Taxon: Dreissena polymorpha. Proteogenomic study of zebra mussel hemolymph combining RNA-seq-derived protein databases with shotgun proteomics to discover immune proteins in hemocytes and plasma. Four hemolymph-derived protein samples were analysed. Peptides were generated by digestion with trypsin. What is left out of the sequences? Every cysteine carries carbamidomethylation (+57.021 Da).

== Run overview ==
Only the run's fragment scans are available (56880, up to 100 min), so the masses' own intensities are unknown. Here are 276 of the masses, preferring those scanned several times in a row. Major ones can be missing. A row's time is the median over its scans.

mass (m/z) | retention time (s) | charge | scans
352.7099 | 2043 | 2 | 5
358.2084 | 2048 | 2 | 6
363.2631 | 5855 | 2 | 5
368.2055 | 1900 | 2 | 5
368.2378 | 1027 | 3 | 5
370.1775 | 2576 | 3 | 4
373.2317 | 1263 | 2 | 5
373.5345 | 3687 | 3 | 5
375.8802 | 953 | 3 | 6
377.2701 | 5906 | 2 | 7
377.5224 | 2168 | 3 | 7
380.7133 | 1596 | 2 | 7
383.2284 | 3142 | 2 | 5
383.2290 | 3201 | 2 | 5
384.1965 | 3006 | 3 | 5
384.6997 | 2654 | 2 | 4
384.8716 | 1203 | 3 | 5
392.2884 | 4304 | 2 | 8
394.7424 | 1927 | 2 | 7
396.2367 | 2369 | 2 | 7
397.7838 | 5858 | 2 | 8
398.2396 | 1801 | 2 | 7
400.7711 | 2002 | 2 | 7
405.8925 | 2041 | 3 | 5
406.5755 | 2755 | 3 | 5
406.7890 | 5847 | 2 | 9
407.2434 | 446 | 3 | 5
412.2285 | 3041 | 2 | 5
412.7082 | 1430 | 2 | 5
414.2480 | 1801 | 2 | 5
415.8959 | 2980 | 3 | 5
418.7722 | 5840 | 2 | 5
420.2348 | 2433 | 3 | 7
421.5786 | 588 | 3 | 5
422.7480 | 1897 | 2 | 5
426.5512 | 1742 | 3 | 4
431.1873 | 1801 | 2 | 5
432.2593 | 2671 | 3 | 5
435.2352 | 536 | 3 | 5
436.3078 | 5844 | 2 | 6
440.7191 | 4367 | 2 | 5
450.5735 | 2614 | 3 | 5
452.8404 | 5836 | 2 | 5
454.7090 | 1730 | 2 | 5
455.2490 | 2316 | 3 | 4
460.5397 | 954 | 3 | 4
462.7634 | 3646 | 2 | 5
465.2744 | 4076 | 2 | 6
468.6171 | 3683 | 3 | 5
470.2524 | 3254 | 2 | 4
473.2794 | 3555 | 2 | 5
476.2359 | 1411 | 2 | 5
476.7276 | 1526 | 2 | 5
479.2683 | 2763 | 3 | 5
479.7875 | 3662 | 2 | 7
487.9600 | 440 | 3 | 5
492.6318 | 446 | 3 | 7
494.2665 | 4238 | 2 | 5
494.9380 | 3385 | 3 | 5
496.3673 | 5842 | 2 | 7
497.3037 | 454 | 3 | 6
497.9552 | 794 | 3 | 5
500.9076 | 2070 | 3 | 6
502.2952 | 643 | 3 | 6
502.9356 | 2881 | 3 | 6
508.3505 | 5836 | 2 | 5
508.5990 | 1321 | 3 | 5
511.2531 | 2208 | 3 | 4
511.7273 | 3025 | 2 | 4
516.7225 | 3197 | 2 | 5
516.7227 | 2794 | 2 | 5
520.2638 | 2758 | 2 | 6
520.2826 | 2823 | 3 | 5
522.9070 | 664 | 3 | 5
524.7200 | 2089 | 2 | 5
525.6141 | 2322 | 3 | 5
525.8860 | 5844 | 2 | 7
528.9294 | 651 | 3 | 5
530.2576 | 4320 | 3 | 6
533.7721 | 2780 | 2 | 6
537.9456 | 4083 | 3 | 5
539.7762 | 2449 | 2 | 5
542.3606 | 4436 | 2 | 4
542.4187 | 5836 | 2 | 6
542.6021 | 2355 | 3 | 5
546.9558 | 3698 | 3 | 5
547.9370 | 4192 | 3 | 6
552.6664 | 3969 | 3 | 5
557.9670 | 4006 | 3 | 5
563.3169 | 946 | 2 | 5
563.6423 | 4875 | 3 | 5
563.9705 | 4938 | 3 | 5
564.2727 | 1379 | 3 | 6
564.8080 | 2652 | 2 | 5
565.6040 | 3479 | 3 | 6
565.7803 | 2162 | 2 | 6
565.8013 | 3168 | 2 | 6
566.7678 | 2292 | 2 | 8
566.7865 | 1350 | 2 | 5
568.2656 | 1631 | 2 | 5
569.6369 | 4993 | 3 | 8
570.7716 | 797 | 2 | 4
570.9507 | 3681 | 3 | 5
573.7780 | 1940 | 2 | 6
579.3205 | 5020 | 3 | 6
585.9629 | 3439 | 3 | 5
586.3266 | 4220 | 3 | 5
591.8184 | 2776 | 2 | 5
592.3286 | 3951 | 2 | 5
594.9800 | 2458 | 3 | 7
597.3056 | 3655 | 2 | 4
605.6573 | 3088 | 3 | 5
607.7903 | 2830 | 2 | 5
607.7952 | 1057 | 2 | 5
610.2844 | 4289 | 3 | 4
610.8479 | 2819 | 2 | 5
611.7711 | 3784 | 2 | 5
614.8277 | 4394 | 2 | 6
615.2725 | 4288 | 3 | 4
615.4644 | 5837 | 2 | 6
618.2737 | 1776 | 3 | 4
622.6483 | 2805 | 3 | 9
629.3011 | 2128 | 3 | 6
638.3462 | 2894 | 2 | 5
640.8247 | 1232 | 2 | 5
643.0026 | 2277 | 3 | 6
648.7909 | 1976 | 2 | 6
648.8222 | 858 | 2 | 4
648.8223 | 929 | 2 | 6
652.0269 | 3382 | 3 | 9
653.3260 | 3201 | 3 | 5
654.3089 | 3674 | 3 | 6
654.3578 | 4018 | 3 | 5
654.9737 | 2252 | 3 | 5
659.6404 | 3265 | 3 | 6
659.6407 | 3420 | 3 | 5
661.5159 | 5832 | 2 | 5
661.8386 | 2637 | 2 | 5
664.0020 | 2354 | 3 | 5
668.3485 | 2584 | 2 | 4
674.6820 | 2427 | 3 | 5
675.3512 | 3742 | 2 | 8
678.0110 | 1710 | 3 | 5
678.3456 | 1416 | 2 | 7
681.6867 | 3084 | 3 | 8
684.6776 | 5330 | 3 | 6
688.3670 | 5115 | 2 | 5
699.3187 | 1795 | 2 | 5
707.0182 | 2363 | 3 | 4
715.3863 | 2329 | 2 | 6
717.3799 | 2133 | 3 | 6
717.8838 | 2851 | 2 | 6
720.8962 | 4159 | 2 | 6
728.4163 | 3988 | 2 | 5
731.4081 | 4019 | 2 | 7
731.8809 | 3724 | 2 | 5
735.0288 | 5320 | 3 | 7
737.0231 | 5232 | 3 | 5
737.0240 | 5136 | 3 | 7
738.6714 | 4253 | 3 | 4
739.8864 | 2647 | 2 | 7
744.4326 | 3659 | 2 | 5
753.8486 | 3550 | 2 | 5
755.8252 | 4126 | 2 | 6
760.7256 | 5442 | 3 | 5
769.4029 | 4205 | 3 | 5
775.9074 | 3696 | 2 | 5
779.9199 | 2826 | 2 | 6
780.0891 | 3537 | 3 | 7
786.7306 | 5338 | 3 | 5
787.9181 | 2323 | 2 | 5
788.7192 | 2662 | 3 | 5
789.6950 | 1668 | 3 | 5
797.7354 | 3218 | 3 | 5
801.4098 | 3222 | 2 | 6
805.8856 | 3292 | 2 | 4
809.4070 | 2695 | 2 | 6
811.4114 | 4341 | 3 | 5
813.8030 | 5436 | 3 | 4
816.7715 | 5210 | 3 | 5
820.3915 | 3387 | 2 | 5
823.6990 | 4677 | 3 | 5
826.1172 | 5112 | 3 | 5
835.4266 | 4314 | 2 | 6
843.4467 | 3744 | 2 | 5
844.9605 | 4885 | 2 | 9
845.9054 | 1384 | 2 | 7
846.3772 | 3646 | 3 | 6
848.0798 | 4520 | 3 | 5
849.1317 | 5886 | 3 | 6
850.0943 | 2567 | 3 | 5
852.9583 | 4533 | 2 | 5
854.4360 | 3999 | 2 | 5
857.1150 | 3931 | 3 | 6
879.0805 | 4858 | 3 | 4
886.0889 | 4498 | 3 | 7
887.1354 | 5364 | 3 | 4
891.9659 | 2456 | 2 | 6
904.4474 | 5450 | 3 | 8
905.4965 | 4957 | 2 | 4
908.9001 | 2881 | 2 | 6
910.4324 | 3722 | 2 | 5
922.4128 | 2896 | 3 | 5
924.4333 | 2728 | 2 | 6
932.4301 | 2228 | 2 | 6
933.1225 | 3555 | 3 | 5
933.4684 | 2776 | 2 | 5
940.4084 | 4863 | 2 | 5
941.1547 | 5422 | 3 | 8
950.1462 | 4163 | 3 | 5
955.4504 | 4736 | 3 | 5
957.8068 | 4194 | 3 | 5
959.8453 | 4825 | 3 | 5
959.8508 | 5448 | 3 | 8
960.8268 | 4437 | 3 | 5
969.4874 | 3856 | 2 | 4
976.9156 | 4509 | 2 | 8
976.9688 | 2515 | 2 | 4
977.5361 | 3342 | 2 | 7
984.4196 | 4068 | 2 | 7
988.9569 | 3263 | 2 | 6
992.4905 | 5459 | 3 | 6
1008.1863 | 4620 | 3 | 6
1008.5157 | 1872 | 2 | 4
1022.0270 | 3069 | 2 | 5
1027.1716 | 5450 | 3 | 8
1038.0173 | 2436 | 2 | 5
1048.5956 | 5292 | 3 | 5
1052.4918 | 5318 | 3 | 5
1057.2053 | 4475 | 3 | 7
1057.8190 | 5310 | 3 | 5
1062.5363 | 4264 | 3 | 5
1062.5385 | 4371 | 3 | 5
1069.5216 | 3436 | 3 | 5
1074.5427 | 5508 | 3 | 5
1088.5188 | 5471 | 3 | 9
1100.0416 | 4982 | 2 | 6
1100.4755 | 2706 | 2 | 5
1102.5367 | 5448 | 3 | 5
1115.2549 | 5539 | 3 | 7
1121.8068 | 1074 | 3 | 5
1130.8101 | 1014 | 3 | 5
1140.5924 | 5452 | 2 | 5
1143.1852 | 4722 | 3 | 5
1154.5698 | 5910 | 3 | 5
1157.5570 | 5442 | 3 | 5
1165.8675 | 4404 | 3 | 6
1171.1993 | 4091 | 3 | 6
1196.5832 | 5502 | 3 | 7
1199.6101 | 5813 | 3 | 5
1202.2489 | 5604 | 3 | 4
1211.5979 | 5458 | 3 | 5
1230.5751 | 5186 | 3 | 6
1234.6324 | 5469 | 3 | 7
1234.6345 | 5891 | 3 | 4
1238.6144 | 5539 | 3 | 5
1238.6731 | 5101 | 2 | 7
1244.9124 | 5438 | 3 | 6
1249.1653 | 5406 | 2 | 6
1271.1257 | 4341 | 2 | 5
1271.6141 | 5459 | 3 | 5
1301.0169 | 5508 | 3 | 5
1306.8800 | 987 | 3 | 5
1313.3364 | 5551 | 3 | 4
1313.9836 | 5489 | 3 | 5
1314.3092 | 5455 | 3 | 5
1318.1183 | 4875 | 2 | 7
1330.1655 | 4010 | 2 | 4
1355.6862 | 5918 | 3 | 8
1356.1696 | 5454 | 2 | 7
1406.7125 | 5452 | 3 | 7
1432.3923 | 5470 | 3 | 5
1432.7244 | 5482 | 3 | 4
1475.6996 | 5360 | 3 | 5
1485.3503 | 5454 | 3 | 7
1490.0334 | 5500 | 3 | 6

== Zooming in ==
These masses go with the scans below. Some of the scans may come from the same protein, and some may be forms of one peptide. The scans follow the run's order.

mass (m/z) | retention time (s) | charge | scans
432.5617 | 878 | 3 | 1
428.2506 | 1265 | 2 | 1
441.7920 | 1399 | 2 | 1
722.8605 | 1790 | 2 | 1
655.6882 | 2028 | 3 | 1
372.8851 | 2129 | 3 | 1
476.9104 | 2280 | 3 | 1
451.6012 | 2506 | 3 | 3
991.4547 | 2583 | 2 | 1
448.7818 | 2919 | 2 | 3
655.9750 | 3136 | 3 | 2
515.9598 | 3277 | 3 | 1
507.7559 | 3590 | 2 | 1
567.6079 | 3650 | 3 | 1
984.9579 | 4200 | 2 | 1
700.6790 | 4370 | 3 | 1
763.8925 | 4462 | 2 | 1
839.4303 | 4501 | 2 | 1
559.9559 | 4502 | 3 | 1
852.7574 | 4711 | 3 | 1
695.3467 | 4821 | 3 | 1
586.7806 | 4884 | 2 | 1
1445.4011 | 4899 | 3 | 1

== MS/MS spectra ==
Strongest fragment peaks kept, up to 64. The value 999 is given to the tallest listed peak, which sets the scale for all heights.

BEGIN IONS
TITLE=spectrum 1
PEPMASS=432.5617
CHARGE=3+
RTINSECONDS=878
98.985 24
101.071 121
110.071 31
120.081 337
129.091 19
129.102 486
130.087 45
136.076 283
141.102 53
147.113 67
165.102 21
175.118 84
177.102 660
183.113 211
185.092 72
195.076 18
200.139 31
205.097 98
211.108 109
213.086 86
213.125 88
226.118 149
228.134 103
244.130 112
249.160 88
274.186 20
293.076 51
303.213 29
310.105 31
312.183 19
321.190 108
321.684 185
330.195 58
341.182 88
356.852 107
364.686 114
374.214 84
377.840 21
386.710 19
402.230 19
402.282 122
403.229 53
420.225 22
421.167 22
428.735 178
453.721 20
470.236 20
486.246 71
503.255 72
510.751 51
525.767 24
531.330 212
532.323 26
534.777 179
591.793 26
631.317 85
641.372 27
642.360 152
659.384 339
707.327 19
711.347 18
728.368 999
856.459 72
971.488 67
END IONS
Marked peaks:
imm Q: 101.071
y1: 175.118
a2: 200.139
b2-NH3: 211.108
b2: 228.134
int. PDK: 341.182
y9+++: 356.852
y6++: 364.686
y3: 374.214
y7-NH3++: 420.225
y7++: 428.735
y8++: 486.246
y4: 503.255
b9++: 525.767
y9++: 534.777
y10++: 591.793
y5: 631.317
y6-NH3: 711.347
y6: 728.368
y7: 856.459
y8: 971.488
First choice: INPDKPQEQAR, probability 99%
From: Methenyltetrahydrofolate synthase domain-containing protein (DPMN_070751, A0A9D3Z3N2)

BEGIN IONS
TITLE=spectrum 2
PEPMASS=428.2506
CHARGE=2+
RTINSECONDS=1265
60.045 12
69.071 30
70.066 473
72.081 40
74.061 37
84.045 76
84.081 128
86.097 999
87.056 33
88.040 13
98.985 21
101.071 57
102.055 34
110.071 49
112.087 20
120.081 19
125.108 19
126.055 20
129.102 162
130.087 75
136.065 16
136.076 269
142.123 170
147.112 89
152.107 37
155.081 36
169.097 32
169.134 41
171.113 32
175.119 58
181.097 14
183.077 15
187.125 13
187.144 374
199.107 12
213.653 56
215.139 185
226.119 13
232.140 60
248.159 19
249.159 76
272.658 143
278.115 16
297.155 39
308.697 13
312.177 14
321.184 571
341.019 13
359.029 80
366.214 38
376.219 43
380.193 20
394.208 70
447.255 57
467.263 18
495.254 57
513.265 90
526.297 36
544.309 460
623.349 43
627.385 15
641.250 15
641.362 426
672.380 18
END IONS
Marked peaks:
imm P: 70.066
imm T: 74.061
imm K-NH3: 84.081
imm L/I: 86.097
y1-H2O: 129.102
y1-NH3: 130.087
y1: 147.112
int. PA: 169.097
int. TP-CO: 171.113
int. TP-H2O: 181.097
a2: 187.144
int. TP: 199.107
b2: 215.139
int. PAG: 226.119
y2: 248.159
y6++: 272.658
int. PAGA: 297.155
y7-H2O++: 312.177
y7++: 321.184
y4: 376.219
int. PPAGA: 394.208
y5: 447.255
int. PPAGAT: 495.254
y6-H2O: 526.297
y6: 544.309
y7-H2O: 623.349
y7: 641.362
First choice: ITPPAGATK, probability 99%
From: Methenyltetrahydrofolate synthase domain-containing protein (DPMN_070751, A0A9D3Z3N2)

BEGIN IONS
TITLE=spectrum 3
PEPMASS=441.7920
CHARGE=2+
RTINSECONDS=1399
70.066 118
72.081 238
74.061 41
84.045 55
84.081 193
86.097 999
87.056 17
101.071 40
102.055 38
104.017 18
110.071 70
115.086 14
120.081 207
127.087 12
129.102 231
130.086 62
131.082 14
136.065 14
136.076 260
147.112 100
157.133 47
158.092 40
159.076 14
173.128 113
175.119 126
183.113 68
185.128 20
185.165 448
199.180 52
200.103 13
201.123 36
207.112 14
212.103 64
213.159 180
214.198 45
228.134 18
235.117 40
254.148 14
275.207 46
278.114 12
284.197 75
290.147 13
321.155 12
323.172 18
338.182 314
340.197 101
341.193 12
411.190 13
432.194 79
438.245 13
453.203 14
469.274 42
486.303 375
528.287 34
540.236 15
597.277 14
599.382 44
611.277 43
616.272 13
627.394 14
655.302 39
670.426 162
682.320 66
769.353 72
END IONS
Marked peaks:
imm P: 70.066
imm V: 72.081
imm K-NH3: 84.081
imm L/I: 86.097
imm N: 87.056
y1-H2O: 129.102
y1-NH3: 130.086
y1: 147.112
int. IA-CO: 157.133
int. IA: 185.128
a2: 185.165
int. PN: 212.103
b2: 213.159
y2: 275.207
b3: 284.197
int. PNK: 340.197
y4-NH3: 469.274
y4: 486.303
y5: 599.382
y6: 670.426
First choice: VIAIPNKK, probability 99%
From: Methanethiol oxidase (DPMN_140321, A0A9D4GA85)

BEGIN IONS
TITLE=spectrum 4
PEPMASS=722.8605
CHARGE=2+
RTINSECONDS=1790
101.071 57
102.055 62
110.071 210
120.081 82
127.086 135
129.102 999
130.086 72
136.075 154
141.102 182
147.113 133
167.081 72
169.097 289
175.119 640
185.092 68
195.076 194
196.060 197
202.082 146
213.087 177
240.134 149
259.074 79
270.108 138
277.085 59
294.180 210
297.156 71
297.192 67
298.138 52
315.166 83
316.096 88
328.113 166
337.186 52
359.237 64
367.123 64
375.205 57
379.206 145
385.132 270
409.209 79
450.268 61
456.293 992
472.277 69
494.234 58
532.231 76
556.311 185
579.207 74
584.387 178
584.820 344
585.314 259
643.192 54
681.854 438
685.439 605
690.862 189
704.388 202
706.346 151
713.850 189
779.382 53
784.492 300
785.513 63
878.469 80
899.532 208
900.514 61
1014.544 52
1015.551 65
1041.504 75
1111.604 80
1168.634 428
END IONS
Marked peaks:
a1: 102.055
int. PA-CO: 141.102
int. PA: 169.097
y1: 175.119
b2-CH4SO: 213.087
b2-H2O: 259.074
b3-CH4SO: 270.108
b2: 277.085
int. KPA: 297.192
b3-H2O: 316.096
int. PDD: 328.113
y3: 359.237
int. GPDD: 385.132
y8++: 450.268
y4: 456.293
y10++: 556.311
y5: 584.387
y11++: 584.820
b6-H2O: 643.192
y6: 685.439
parent-CH4SO++: 690.862
parent-H2O++: 713.850
y7: 784.492
y8: 899.532
y9: 1014.544
y9 isotope: 1015.551
y10: 1111.604
y11: 1168.634
First choice: EM(+15.99)GPDDVTKPAIR, probability 99%
From: Methenyltetrahydrofolate synthase domain-containing protein (DPMN_070751, A0A9D3Z3N2)

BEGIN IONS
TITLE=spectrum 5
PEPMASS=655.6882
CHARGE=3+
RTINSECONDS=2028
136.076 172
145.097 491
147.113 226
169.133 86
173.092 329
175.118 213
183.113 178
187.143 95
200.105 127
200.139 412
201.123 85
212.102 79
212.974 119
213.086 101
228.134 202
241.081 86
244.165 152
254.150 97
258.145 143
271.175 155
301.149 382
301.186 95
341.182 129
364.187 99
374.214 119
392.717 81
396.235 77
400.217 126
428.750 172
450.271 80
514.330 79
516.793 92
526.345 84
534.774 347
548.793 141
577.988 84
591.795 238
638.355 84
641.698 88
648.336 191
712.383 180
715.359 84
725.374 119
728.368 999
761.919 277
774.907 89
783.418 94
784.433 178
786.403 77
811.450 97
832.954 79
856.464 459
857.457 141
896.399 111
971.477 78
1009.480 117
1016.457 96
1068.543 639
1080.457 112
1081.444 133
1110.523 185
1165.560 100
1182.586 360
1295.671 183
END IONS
Compared with scan 1, this peptide measures about 669.38 Da heavier. Recurring here: scan 1's y1, y3, y6, y7, y8, y9++ and y10++.
Marked peaks:
a2: 145.097
b2: 173.092
y1: 175.118
int. QV-CO: 200.139
int. NP: 212.102
int. PD: 213.086
int. QV: 228.134
int. VK(+43.01): 271.175
b3: 301.149
int. PDK: 341.182
y3: 374.214
b4: 400.217
y9++: 534.774
y10++: 591.795
y11++: 648.336
y12-NH3++: 725.374
y6: 728.368
y13-NH3++: 774.907
y13++: 783.418
y14++: 832.954
y7: 856.464
y8: 971.477
y9: 1068.543
y10-NH3: 1165.560
y10: 1182.586
y11: 1295.671
First choice: TAQVVK(+43.01)INPDKPQEQAR, probability 80%
From: Methenyltetrahydrofolate synthase domain-containing protein (DPMN_070751, A0A9D3Z3N2), if the peptide is right

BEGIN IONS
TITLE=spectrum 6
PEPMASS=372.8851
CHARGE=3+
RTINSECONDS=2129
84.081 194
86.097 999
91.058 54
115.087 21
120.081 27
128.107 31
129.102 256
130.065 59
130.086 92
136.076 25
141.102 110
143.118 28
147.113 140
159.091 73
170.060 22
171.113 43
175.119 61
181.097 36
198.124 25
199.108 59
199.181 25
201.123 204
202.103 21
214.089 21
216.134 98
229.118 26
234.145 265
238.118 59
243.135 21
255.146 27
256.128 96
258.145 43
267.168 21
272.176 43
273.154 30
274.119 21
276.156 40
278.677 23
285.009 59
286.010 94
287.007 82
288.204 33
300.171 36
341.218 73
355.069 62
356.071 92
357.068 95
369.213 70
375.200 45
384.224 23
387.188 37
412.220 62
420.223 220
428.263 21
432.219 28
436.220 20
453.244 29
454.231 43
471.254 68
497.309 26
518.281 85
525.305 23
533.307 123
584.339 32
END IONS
Marked peaks:
imm K-NH3: 84.081
imm L/I: 86.097
y1-H2O: 129.102
y1-NH3: 130.086
int. GI-CO: 143.118
y1: 147.113
imm W: 159.091
int. GI: 171.113
b2-H2O: 198.124
b2-NH3: 199.108
y3-NH3++: 202.103
b2: 216.134
y2: 234.145
int. PTG-H2O: 238.118
int. PTG: 256.128
int. IW-CO: 272.176
int. WS: 274.119
int. IW: 300.171
int. PTGI: 369.213
int. KPTG: 384.224
y3: 420.223
b5-H2O: 453.244
b5-NH3: 454.231
b5: 471.254
y4: 533.307
b6: 584.339
First choice: SKPTGIIWSK, probability 99%
From: Methenyltetrahydrofolate synthase domain-containing protein (DPMN_070751, A0A9D3Z3N2)

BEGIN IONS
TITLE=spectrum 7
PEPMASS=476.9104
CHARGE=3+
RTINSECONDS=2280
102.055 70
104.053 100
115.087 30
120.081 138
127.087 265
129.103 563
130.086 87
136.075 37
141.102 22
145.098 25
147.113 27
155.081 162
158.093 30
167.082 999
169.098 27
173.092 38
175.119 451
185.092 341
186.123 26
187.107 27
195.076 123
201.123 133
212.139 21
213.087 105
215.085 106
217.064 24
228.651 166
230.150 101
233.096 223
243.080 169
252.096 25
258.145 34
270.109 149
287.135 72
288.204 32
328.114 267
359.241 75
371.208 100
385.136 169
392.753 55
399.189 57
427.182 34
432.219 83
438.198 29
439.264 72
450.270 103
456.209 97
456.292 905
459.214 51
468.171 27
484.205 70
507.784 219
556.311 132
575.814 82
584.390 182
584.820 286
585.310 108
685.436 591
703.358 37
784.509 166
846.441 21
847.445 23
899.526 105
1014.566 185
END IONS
Relative to scan 4, this peptide measures about 16.00 Da lighter. Recurring here: that scan's y5, y6, y7, y8, y8++, y9, y10++ and y11++.
Marked peaks:
a1: 102.055
imm M: 104.053
int. GP-CO: 127.087
int. PA-CO: 141.102
int. GP: 155.081
y1-NH3: 158.093
int. PA: 169.098
y1: 175.119
int. PD-CO: 185.092
int. VT: 201.123
int. TK-H2O: 212.139
int. PD: 213.087
y4++: 228.651
int. TK: 230.150
a2: 233.096
b2-H2O: 243.080
int. GPD: 270.109
y2: 288.204
int. PDD: 328.114
y3: 359.241
y10+++: 371.208
int. GPDD: 385.136
y7++: 392.753
int. PDDV: 427.182
y4-NH3: 439.264
y8++: 450.270
y4: 456.292
y9++: 507.784
y10++: 556.311
y11-H2O++: 575.814
y5: 584.390
y11++: 584.820
y6: 685.436
y7: 784.509
y8: 899.526
y9: 1014.566
First choice: EMGPDDVTKPAIR, probability 99%
From: Methenyltetrahydrofolate synthase domain-containing protein (DPMN_070751, A0A9D3Z3N2)

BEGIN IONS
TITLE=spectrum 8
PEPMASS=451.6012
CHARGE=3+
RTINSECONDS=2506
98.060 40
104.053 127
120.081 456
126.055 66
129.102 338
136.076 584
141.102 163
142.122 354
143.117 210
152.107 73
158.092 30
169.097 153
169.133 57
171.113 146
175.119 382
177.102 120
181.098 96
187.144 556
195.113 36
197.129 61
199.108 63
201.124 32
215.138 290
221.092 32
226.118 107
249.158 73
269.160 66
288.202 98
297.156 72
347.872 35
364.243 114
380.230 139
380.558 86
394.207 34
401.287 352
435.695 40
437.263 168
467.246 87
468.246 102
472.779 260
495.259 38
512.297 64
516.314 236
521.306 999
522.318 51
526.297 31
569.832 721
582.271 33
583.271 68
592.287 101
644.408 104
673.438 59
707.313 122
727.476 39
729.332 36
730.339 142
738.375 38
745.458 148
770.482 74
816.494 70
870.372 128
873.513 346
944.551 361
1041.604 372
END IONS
Against scan 2, the neutral mass is about 497.30 Da heavier. The peaks in common include scan 2's b2. Moved by the same mass: that scan's y1 to 644.408 (y5 here), y2 to 745.458 (y6 here), y4 to 873.513 (y8 here), y5 to 944.551 (y9 here), y6 to 1041.604 (y10 here).
Marked peaks:
int. PA-CO: 141.102
y1-NH3: 158.092
int. PA: 169.097
int. TP-CO: 171.113
y1: 175.119
int. TP-H2O: 181.098
a2: 187.144
int. PP: 195.113
b2-H2O: 197.129
int. TP: 199.108
b2: 215.138
int. PAG: 226.118
y2: 288.202
int. PAGA: 297.156
y10+++: 347.872
int. PPAGA: 394.207
y3: 401.287
y8++: 437.263
b10-NH3++: 468.246
y9++: 472.779
int. PPAGAT: 495.259
y10-H2O++: 512.297
y4: 516.314
y10++: 521.306
int. PAGATK: 526.297
y11++: 569.832
y5: 644.408
y6: 745.458
y7: 816.494
y8: 873.513
y9: 944.551
y10: 1041.604
First choice: ITPPAGATKDILR, probability 99%
From: Methenyltetrahydrofolate synthase domain-containing protein (DPMN_070751, A0A9D3Z3N2)

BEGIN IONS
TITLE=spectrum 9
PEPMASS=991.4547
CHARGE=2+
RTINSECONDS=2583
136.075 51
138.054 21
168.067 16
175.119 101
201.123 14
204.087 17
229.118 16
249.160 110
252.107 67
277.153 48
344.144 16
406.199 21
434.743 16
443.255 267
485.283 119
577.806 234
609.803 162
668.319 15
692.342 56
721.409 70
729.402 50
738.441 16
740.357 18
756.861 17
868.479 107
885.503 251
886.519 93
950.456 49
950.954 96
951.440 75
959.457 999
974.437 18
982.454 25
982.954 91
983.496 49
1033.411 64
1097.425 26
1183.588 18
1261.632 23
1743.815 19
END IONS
Marked peaks:
imm Y: 136.075
y1: 175.119
a2: 249.160
b2: 277.153
b3: 406.199
y4: 485.283
y10-CH4SO++: 577.806
y10++: 609.803
y6-NH3: 721.409
y6: 738.441
y7-NH3: 868.479
y7: 885.503
parent-CH4SO++: 959.457
parent-H2O++: 982.454
parent-NH3++: 982.954
y8-NH3: 983.496
b9-CH4SO: 1033.411
b9: 1097.425
First choice: YIEENDM(+15.99)ADFPRPVNR, probability 90%
From: Methenyltetrahydrofolate synthase domain-containing protein (DPMN_070751, A0A9D3Z3N2)

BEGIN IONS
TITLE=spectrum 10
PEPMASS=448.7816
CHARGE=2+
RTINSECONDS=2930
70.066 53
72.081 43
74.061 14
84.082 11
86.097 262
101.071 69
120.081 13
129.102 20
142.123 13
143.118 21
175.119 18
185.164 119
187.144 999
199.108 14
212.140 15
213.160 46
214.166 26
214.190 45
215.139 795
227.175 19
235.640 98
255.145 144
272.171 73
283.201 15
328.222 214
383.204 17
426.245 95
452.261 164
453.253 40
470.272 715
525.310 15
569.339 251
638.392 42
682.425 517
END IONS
Marked peaks:
imm P: 70.066
imm V: 72.081
a1: 74.061
imm L/I: 86.097
y1: 175.119
int. LV-CO: 185.164
a2: 187.144
int. PT: 199.108
int. LV: 213.160
b2: 215.139
int. LL: 227.175
y4++: 235.640
y2-NH3: 255.145
y2: 272.171
b3: 328.222
y4-H2O: 452.261
y4: 470.272
y5: 569.339
y6: 682.425
First choice: TLLVPTPR, probability 99%
From: Methenyltetrahydrofolate synthase domain-containing protein (DPMN_070751, A0A9D3Z3N2)

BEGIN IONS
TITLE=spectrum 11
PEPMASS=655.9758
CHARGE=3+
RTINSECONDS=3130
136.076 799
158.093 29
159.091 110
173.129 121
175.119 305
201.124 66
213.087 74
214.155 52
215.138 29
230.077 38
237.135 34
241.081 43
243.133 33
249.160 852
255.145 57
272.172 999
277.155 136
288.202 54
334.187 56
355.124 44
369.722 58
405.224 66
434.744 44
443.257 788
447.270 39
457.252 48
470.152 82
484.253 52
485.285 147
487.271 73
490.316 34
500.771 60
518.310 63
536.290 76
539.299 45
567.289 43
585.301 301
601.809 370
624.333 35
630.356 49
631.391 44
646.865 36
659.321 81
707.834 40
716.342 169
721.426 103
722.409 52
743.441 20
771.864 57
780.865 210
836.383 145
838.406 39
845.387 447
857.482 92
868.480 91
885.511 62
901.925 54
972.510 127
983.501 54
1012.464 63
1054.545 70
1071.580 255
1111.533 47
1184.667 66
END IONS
Relative to scan 9, the neutral mass is about 15.99 Da lighter. The peaks in common include scan 9's b2, y1, y4 and y7. Shifted by that mass, divided by the ion's charge: scan 9's y10++ to 601.809.
Marked peaks:
imm Y: 136.076
y1-NH3: 158.093
y1: 175.119
int. IE-CO: 215.138
int. ND: 230.077
int. IE: 243.133
a2: 249.160
b2: 277.155
y6++: 369.722
y7-NH3++: 434.744
y7++: 443.257
y4: 485.285
y8++: 500.771
y9++: 536.290
y10++: 601.809
y11++: 659.321
y12-NH3++: 707.834
y12++: 716.342
y13-H2O++: 771.864
y13++: 780.865
y14-H2O++: 836.383
y14++: 845.387
y7-NH3: 868.480
y7: 885.511
y15++: 901.925
y8-NH3: 983.501
y9-NH3: 1054.545
y9: 1071.580
First choice: YIEENDMADFPRPVNR, probability 99%
From: Methenyltetrahydrofolate synthase domain-containing protein (DPMN_070751, A0A9D3Z3N2)

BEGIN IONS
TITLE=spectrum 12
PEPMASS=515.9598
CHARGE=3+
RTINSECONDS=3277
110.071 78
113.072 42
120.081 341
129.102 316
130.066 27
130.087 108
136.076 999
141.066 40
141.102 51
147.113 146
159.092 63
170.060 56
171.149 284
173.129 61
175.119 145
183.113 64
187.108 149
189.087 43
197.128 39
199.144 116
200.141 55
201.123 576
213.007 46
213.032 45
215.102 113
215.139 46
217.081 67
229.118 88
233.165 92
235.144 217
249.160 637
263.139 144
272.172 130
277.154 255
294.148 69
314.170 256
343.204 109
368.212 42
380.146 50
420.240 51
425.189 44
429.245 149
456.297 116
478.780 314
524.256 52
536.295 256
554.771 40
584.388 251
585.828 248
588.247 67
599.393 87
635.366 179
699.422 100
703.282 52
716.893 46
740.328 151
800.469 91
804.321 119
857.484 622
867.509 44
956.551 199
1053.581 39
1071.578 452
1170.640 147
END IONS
Marked peaks:
imm Y: 136.076
int. VV-CO: 171.149
y1: 175.119
int. VD-CO: 187.108
int. TD-CO: 189.087
int. VV: 199.144
int. VD: 215.102
int. TD: 217.081
int. YV-CO: 235.144
a2: 249.160
int. YV: 263.139
y2: 272.172
b2: 277.154
int. VVD: 314.170
y3: 343.204
y8-H2O++: 420.240
y8++: 429.245
y4: 456.297
y9++: 478.780
y10++: 536.295
y5: 584.388
y11++: 585.828
y12++: 635.366
y6: 699.422
y13++: 716.893
y7: 800.469
y8: 857.484
y9: 956.551
y10: 1071.578
y11: 1170.640
First choice: IYVVDVGTDKLAPR, probability 99%
From: Methanethiol oxidase (DPMN_140321, A0A9D4GA85)

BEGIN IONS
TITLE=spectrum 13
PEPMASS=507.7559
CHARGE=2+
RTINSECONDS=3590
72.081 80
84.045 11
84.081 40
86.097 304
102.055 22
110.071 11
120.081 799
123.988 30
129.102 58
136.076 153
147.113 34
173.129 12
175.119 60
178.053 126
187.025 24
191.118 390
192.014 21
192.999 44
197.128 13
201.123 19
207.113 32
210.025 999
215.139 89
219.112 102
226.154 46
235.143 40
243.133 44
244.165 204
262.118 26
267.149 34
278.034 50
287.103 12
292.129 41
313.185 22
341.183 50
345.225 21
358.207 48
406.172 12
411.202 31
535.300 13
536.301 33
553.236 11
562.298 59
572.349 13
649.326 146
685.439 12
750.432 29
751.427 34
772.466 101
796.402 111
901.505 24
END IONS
Marked peaks:
imm K-NH3: 84.081
imm F: 120.081
y1-H2O: 129.102
y1: 147.113
a2: 191.118
b2: 219.112
y2-H2O: 226.154
y2: 244.165
int. FN: 262.118
int. FSG: 292.129
y3-NH3: 341.183
y3: 358.207
int. SGFN: 406.172
y5: 562.298
y6: 649.326
y7: 796.402
First choice: AFFSGFNPK, probability 99%
From: Methanethiol oxidase (DPMN_140321, A0A9D4GA85)

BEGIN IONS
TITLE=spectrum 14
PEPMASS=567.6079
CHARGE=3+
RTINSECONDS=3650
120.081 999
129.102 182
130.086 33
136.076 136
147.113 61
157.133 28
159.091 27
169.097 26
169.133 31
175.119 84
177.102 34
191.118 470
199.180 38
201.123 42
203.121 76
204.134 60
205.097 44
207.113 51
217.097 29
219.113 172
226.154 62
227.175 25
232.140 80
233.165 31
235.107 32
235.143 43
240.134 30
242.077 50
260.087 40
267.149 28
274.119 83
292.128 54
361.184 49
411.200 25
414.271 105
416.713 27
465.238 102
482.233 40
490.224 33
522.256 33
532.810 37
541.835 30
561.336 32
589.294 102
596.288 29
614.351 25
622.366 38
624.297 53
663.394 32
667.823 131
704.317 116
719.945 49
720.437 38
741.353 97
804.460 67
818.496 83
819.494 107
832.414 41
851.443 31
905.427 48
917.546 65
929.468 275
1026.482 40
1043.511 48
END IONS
Marked peaks:
imm F: 120.081
y1: 175.119
int. GF-CO: 177.102
a2: 191.118
int. GF: 205.097
int. FS-CO: 207.113
int. FS-H2O: 217.097
b2: 219.113
int. PK: 226.154
y2: 232.140
int. FS: 235.107
int. FSG-H2O: 274.119
int. FSG: 292.128
y3: 361.184
y7++: 416.713
y8++: 465.238
y4: 490.224
y9++: 522.256
y5: 589.294
y11++: 624.297
y12++: 667.823
y6: 704.317
y13++: 741.353
y7: 832.414
y8: 929.468
y9-NH3: 1026.482
y9: 1043.511
First choice: AFFSGFNPKDVEEGR with an M+1 precursor, probability 99%
From: Methanethiol oxidase (DPMN_140321, A0A9D4GA85)

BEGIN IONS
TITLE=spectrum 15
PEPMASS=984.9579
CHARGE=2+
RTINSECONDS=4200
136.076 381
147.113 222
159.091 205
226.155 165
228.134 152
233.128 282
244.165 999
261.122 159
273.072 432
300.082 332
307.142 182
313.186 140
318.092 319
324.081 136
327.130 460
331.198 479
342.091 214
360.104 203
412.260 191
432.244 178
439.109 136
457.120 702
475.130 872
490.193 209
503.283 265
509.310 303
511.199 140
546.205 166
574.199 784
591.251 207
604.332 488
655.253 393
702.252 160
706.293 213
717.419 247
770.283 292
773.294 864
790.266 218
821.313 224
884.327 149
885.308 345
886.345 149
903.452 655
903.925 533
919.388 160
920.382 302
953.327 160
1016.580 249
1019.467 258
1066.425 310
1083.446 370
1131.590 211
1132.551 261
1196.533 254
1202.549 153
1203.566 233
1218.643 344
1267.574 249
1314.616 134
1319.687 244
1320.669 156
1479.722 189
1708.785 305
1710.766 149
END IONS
Marked peaks:
imm Y: 136.076
y1: 147.113
imm W: 159.091
y2-H2O: 226.155
a2: 233.128
y2: 244.165
b2: 261.122
y3-H2O: 313.186
int. PGGD: 327.130
y3: 331.198
y4: 432.244
b5: 490.193
y5: 503.283
y6: 604.332
y7: 717.419
b9: 953.327
y9: 1016.580
b10: 1066.425
y10: 1131.590
y11: 1218.643
y12: 1319.687
y13: 1479.722
y16: 1708.785
First choice: YPGGDCTSDIWLTATSPK, probability 99%
From: Methanethiol oxidase (DPMN_140321, A0A9D4GA85)

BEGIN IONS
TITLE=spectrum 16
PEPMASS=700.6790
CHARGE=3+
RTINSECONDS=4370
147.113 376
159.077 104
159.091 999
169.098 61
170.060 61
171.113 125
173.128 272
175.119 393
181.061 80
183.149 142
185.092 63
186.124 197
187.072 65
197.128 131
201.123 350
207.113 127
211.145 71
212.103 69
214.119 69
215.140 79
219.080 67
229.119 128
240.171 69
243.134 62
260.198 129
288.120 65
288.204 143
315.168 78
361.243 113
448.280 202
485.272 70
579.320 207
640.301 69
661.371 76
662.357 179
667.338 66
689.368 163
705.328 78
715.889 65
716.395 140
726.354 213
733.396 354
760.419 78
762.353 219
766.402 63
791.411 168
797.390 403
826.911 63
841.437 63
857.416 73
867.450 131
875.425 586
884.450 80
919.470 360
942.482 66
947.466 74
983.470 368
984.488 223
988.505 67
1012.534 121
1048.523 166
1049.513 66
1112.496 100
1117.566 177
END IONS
Marked peaks:
y1: 147.113
int. GE-CO: 159.077
imm W: 159.091
b2: 171.113
int. GK: 186.124
int. GE: 187.072
int. TI-H2O: 197.128
int. DL-CO: 201.123
int. TI: 215.140
int. AM(+15.99): 219.080
int. DL: 229.119
int. LE: 243.134
y2: 260.198
int. KGE: 315.168
y3: 361.243
y4: 448.280
b5: 485.272
y5: 579.320
a7: 661.371
y6-CH4SO: 662.357
b7: 689.368
y6: 726.354
y7-CH4SO: 733.396
y7: 797.390
b9-H2O: 857.416
b9: 875.425
y8-CH4SO: 919.470
y8: 983.470
b10: 988.505
y9: 1112.496
b11: 1117.566
First choice: IGKGEGFADLEWAM(+15.99)MSTIK, probability 95%; alternatively IGKGEGFADLEWAMM(+15.99)STIK, probability 5%
The doubt is over which residue is modified.
From: Methenyltetrahydrofolate synthase domain-containing protein (DPMN_070751, A0A9D3Z3N2)

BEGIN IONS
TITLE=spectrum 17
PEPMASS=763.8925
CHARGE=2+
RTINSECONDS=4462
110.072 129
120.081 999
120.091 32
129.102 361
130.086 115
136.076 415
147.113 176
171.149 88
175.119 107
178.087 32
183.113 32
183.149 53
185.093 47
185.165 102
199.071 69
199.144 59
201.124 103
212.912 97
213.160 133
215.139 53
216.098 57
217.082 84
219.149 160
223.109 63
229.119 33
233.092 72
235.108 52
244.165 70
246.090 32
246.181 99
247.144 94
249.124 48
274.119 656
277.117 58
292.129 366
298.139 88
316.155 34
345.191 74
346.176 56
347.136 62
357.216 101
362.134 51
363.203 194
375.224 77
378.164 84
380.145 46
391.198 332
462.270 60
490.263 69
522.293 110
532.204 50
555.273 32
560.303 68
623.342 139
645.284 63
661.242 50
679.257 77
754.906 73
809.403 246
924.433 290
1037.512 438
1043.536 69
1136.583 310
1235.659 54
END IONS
Marked peaks:
imm F: 120.081
y1-H2O: 129.102
y1-NH3: 130.086
y1: 147.113
int. VV-CO: 171.149
int. VL-CO: 185.165
int. VV: 199.144
int. LD-CO: 201.124
int. VL: 213.160
int. FV-CO: 219.149
int. LD: 229.119
int. SF: 235.108
y2: 246.181
int. FV: 247.144
int. TF: 249.124
b3-H2O: 274.119
int. FE: 277.117
b3: 292.129
y3-H2O: 357.216
a4: 363.203
y3: 375.224
int. ETF: 378.164
b4: 391.198
a5: 462.270
b5: 490.263
y4: 522.293
y5: 623.342
y7: 809.403
y8: 924.433
y9: 1037.512
y10: 1136.583
y11: 1235.659
First choice: GSFVVLDGETFEVK, probability 99%
From: Methanethiol oxidase (DPMN_140321, A0A9D4GA85)

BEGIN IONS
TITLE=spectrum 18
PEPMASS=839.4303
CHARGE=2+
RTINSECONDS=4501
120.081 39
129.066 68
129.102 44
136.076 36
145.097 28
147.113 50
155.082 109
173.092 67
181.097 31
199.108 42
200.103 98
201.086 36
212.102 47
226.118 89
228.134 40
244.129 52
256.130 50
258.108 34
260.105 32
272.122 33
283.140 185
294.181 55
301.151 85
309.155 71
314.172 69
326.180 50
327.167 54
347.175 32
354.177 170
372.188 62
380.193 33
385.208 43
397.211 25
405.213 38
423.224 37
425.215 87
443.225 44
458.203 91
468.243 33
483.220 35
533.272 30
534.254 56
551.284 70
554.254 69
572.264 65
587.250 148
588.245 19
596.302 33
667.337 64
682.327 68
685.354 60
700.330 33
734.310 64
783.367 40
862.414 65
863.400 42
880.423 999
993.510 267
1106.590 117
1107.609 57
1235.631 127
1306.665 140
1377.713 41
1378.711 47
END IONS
Marked peaks:
imm F: 120.081
b2: 129.066
y1-H2O: 129.102
int. AT-CO: 145.097
y1: 147.113
int. AT-H2O: 155.082
int. AT: 173.092
int. PT-H2O: 181.097
int. PT: 199.108
b3: 200.103
int. AE: 201.086
int. AAT-H2O: 226.118
int. AAT: 244.129
int. QE: 258.108
int. MQ: 260.105
int. AAE: 272.122
b4-H2O: 283.140
y2: 294.181
b4: 301.151
int. AEL: 314.172
b5-H2O: 354.177
b5: 372.188
int. AAEL: 385.208
y3-H2O: 405.213
y3: 423.224
b6-H2O: 425.215
b6: 443.225
int. PTMQ: 458.203
y4-H2O: 533.272
y4-NH3: 534.254
y4: 551.284
b7-H2O: 554.254
b7: 572.264
int. PTMQE: 587.250
b8-H2O: 667.337
y5: 682.327
b8: 685.354
y6: 783.367
y7-H2O: 862.414
y7-NH3: 863.400
y7: 880.423
y8: 993.510
y9: 1106.590
y10: 1235.631
y11: 1306.665
y12: 1377.713
y12 isotope: 1378.711
First choice: GAATAAELIPTMQEFK, probability 99%
From: Methenyltetrahydrofolate synthase domain-containing protein (DPMN_070751, A0A9D3Z3N2)

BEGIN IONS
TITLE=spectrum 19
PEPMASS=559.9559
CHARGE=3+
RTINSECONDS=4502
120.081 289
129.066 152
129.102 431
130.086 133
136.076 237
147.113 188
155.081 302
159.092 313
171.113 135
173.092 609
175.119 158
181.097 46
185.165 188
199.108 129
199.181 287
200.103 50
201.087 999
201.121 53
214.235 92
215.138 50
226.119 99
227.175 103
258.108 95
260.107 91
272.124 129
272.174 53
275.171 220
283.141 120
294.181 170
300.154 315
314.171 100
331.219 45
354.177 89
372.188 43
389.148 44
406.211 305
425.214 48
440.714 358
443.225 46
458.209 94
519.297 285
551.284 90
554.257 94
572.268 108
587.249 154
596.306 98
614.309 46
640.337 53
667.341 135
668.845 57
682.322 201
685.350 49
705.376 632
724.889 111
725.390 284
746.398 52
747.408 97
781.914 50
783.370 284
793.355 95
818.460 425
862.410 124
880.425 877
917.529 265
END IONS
Same neutral mass as scan 18, at another charge and at about the same time. Shared peaks include scan 18's b7, b8, y1, y2, y4, y5, y6 and y7.
Marked peaks:
imm F: 120.081
b2: 129.066
y1-H2O: 129.102
y1-NH3: 130.086
y1: 147.113
b3: 200.103
int. AAE: 272.124
b4-H2O: 283.141
y2: 294.181
int. AEL: 314.171
b5-H2O: 354.177
b5: 372.188
int. MQE: 389.148
b6-H2O: 425.214
y7++: 440.714
b6: 443.225
int. PTMQ: 458.209
y4: 551.284
b7-H2O: 554.257
b7: 572.268
int. PTMQE: 587.249
b8-H2O: 667.341
y5: 682.322
b8: 685.350
y6: 783.370
y7-H2O: 862.410
y7: 880.425
First choice: GAATAAELIPTMQEFK, probability 99%
From: Methenyltetrahydrofolate synthase domain-containing protein (DPMN_070751, A0A9D3Z3N2)

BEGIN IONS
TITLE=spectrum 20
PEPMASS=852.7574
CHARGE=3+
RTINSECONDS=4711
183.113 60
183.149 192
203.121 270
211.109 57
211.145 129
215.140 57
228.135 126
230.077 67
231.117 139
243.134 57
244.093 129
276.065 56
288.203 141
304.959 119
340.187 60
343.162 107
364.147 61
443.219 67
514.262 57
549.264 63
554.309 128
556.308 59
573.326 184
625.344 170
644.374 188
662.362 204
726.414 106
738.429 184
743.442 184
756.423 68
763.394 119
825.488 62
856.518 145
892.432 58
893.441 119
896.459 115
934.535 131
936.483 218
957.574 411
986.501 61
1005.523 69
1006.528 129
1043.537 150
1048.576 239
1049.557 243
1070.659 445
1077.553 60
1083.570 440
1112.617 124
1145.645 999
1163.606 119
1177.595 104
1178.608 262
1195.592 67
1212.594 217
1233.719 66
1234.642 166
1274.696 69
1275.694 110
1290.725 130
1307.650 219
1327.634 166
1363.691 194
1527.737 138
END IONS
Marked peaks:
b2-NH3: 211.109
b2: 228.135
y2: 288.203
int. LEP: 340.187
y4: 554.309
y11++: 573.326
y5: 625.344
y6: 738.429
y8: 934.535
y11: 1145.645
y12: 1274.696
First choice: LNTDFVCDFGLEPGGPVLAHEIR, probability 90%
From: Methanethiol oxidase (DPMN_140321, A0A9D4GA85)

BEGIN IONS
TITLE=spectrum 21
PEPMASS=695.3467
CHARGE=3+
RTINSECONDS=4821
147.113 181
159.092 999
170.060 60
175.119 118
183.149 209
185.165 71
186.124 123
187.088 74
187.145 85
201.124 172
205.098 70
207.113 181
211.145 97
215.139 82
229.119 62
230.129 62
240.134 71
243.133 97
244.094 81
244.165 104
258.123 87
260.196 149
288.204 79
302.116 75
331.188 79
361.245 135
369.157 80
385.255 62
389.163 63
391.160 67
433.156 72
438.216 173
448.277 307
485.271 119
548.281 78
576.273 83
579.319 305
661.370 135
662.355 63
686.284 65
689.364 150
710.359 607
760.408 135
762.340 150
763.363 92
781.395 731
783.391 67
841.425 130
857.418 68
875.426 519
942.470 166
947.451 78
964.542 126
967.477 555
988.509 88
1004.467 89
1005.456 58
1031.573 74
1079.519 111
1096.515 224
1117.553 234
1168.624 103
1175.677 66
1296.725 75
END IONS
Relative to scan 16, the neutral mass is about 16.00 Da lighter. The peaks in common include that scan's b9, b10, b11, y1, y2, y3, y4 and y5. Shifted by that mass: that scan's y6 to 710.359, y7 to 781.395, y8 to 967.477, y9 to 1096.515.
Marked peaks:
y1: 147.113
imm W: 159.092
int. GK: 186.124
int. TI-CO: 187.145
int. DL-CO: 201.124
int. GF: 205.098
int. TI: 215.139
int. DL: 229.119
int. WA-CO: 230.129
int. LE: 243.133
int. GEG: 244.094
int. WA: 258.123
y2: 260.196
y3: 361.245
int. WAM: 389.163
int. GEGF: 391.160
b9++: 438.216
y4: 448.277
b5: 485.271
y5: 579.319
a7: 661.370
b7: 689.364
y6: 710.359
b8: 760.408
y13-NH3++: 763.363
y7: 781.395
b9-H2O: 857.418
b9: 875.426
y8: 967.477
b10: 988.509
y9: 1096.515
b11: 1117.553
First choice: IGKGEGFADLEWAMMSTIK, probability 99%
From: Methenyltetrahydrofolate synthase domain-containing protein (DPMN_070751, A0A9D3Z3N2)

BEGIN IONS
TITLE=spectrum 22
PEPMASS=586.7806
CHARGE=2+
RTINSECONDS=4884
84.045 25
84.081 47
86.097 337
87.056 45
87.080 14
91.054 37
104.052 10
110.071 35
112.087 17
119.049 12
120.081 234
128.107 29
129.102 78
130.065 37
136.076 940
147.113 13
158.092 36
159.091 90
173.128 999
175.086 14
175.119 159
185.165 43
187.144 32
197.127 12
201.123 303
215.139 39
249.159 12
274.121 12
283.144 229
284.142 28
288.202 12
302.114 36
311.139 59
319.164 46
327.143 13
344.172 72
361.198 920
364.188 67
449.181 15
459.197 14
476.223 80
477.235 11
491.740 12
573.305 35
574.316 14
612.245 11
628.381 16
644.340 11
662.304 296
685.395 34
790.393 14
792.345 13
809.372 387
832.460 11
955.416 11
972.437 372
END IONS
Marked peaks:
imm L/I: 86.097
imm R-NH3: 112.087
imm F: 120.081
imm Y: 136.076
y1-NH3: 158.092
imm W: 159.091
a2: 173.128
y1: 175.119
b2: 201.123
int. WD-CO: 274.121
int. YF-CO: 283.144
int. WD: 302.114
int. YF: 311.139
y2-NH3: 344.172
y2: 361.198
b3: 364.188
int. FWD: 449.181
y3-NH3: 459.197
y3: 476.223
int. YFWD: 612.245
y4: 662.304
y5-NH3: 792.345
y5: 809.372
y6-NH3: 955.416
y6: 972.437
First choice: SLYFWDWR, probability 99%
From: Methanethiol oxidase (DPMN_140321, A0A9D4GA85)

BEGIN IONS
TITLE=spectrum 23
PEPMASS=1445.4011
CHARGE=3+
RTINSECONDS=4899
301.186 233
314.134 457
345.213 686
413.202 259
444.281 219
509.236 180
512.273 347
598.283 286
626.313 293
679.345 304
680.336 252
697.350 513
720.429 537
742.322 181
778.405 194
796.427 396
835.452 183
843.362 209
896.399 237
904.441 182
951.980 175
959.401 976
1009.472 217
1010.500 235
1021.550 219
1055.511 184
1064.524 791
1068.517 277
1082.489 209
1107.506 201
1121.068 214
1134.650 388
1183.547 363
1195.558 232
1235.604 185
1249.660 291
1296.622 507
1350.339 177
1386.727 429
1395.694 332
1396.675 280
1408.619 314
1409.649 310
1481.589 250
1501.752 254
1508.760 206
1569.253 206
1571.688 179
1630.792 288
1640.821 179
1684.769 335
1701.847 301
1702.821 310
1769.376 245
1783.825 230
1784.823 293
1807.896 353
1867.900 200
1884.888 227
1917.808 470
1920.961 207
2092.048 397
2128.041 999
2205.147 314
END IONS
Marked peaks:
int. PDT: 314.134
y3: 345.213
int. PDTV: 413.202
y4: 444.281
int. PDTVV: 512.273
b6: 598.283
b7-H2O: 679.345
b7: 697.350
y6: 720.429
b8-H2O: 778.405
b8: 796.427
y7: 835.452
y9: 1021.550
y19-H2O++: 1055.511
y19++: 1064.524
y20++: 1121.068
y10: 1134.650
y11: 1249.660
y12: 1386.727
y13: 1501.752
y14: 1630.792
y15: 1701.847
b19: 2092.048
y19: 2128.041
b20: 2205.147
First choice: AVNPDTVVITSVHECQIIDIPESLAEDHDLSVDYIVTPK with an M+2 precursor, probability 85%; alternatively AVNPDTVVITSVHECQ(+0.98)IIDIPESLAEDHDLSVDYIVTPK with an M+1 precursor, probability 5%
The extra dalton could be deamidation or an isotope peak.
From: Methenyltetrahydrofolate synthase domain-containing protein (DPMN_070751, A0A9D3Z3N2)

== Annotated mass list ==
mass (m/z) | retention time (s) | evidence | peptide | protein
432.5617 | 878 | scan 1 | INPDKPQEQAR | Methenyltetrahydrofolate synthase domain-containing protein (A0A9D3Z3N2)
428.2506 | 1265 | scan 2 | ITPPAGATK | Methenyltetrahydrofolate synthase domain-containing protein (A0A9D3Z3N2)
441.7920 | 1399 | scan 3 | VIAIPNKK | Methanethiol oxidase (A0A9D4GA85)
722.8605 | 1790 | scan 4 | EM(+15.99)GPDDVTKPAIR | Methenyltetrahydrofolate synthase domain-containing protein (A0A9D3Z3N2)
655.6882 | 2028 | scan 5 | TAQVVK(+43.01)INPDKPQEQAR (uncertain) | Methenyltetrahydrofolate synthase domain-containing protein (A0A9D3Z3N2), if the peptide is right
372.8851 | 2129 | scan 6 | SKPTGIIWSK | Methenyltetrahydrofolate synthase domain-containing protein (A0A9D3Z3N2)
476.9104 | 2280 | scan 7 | EMGPDDVTKPAIR | Methenyltetrahydrofolate synthase domain-containing protein (A0A9D3Z3N2)
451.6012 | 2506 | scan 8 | ITPPAGATKDILR | Methenyltetrahydrofolate synthase domain-containing protein (A0A9D3Z3N2)
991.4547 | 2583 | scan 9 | YIEENDM(+15.99)ADFPRPVNR | Methenyltetrahydrofolate synthase domain-containing protein (A0A9D3Z3N2)
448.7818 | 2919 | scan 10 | TLLVPTPR | Methenyltetrahydrofolate synthase domain-containing protein (A0A9D3Z3N2)
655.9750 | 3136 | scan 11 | YIEENDMADFPRPVNR | Methenyltetrahydrofolate synthase domain-containing protein (A0A9D3Z3N2)
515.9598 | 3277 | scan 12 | IYVVDVGTDKLAPR | Methanethiol oxidase (A0A9D4GA85)
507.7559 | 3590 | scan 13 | AFFSGFNPK | Methanethiol oxidase (A0A9D4GA85)
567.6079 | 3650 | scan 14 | AFFSGFNPKDVEEGR with an M+1 precursor | Methanethiol oxidase (A0A9D4GA85)
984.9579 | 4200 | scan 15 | YPGGDCTSDIWLTATSPK | Methanethiol oxidase (A0A9D4GA85)
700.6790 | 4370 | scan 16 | IGKGEGFADLEWAM(+15.99)MSTIK (site uncertain) | Methenyltetrahydrofolate synthase domain-containing protein (A0A9D3Z3N2)
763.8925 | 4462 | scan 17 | GSFVVLDGETFEVK | Methanethiol oxidase (A0A9D4GA85)
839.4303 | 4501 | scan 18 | GAATAAELIPTMQEFK | Methenyltetrahydrofolate synthase domain-containing protein (A0A9D3Z3N2)
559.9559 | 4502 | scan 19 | GAATAAELIPTMQEFK | Methenyltetrahydrofolate synthase domain-containing protein (A0A9D3Z3N2)
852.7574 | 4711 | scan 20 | LNTDFVCDFGLEPGGPVLAHEIR | Methanethiol oxidase (A0A9D4GA85)
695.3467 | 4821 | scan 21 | IGKGEGFADLEWAMMSTIK | Methenyltetrahydrofolate synthase domain-containing protein (A0A9D3Z3N2)
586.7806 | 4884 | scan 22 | SLYFWDWR | Methanethiol oxidase (A0A9D4GA85)
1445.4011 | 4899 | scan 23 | AVNPDTVVITSVHECQIIDIPESLAEDHDLSVDYIVTPK with an M+2 precursor | Methenyltetrahydrofolate synthase domain-containing protein (A0A9D3Z3N2)

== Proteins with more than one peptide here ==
- Scans 1, 2, 4, 6, 7, 8, 9, 10, 11, 16, 18, 19, 21 and 23: 10 peptides of Methenyltetrahydrofolate synthase domain-containing protein (DPMN_070751, A0A9D3Z3N2). These scans cover residues 39-51, 57-72, 79-94, 101-111, 120-127, 136-148, 188-245 and 255-264 of its 326 residues. Scan 5 may belong here too.
- Scans 3, 12, 13, 14, 15, 17, 20 and 22: 8 peptides of Methanethiol oxidase (DPMN_140321, A0A9D4GA85). These scans cover residues 103-116, 160-173, 207-221, 225-232, 289-296 and 437-477 of its 482 residues.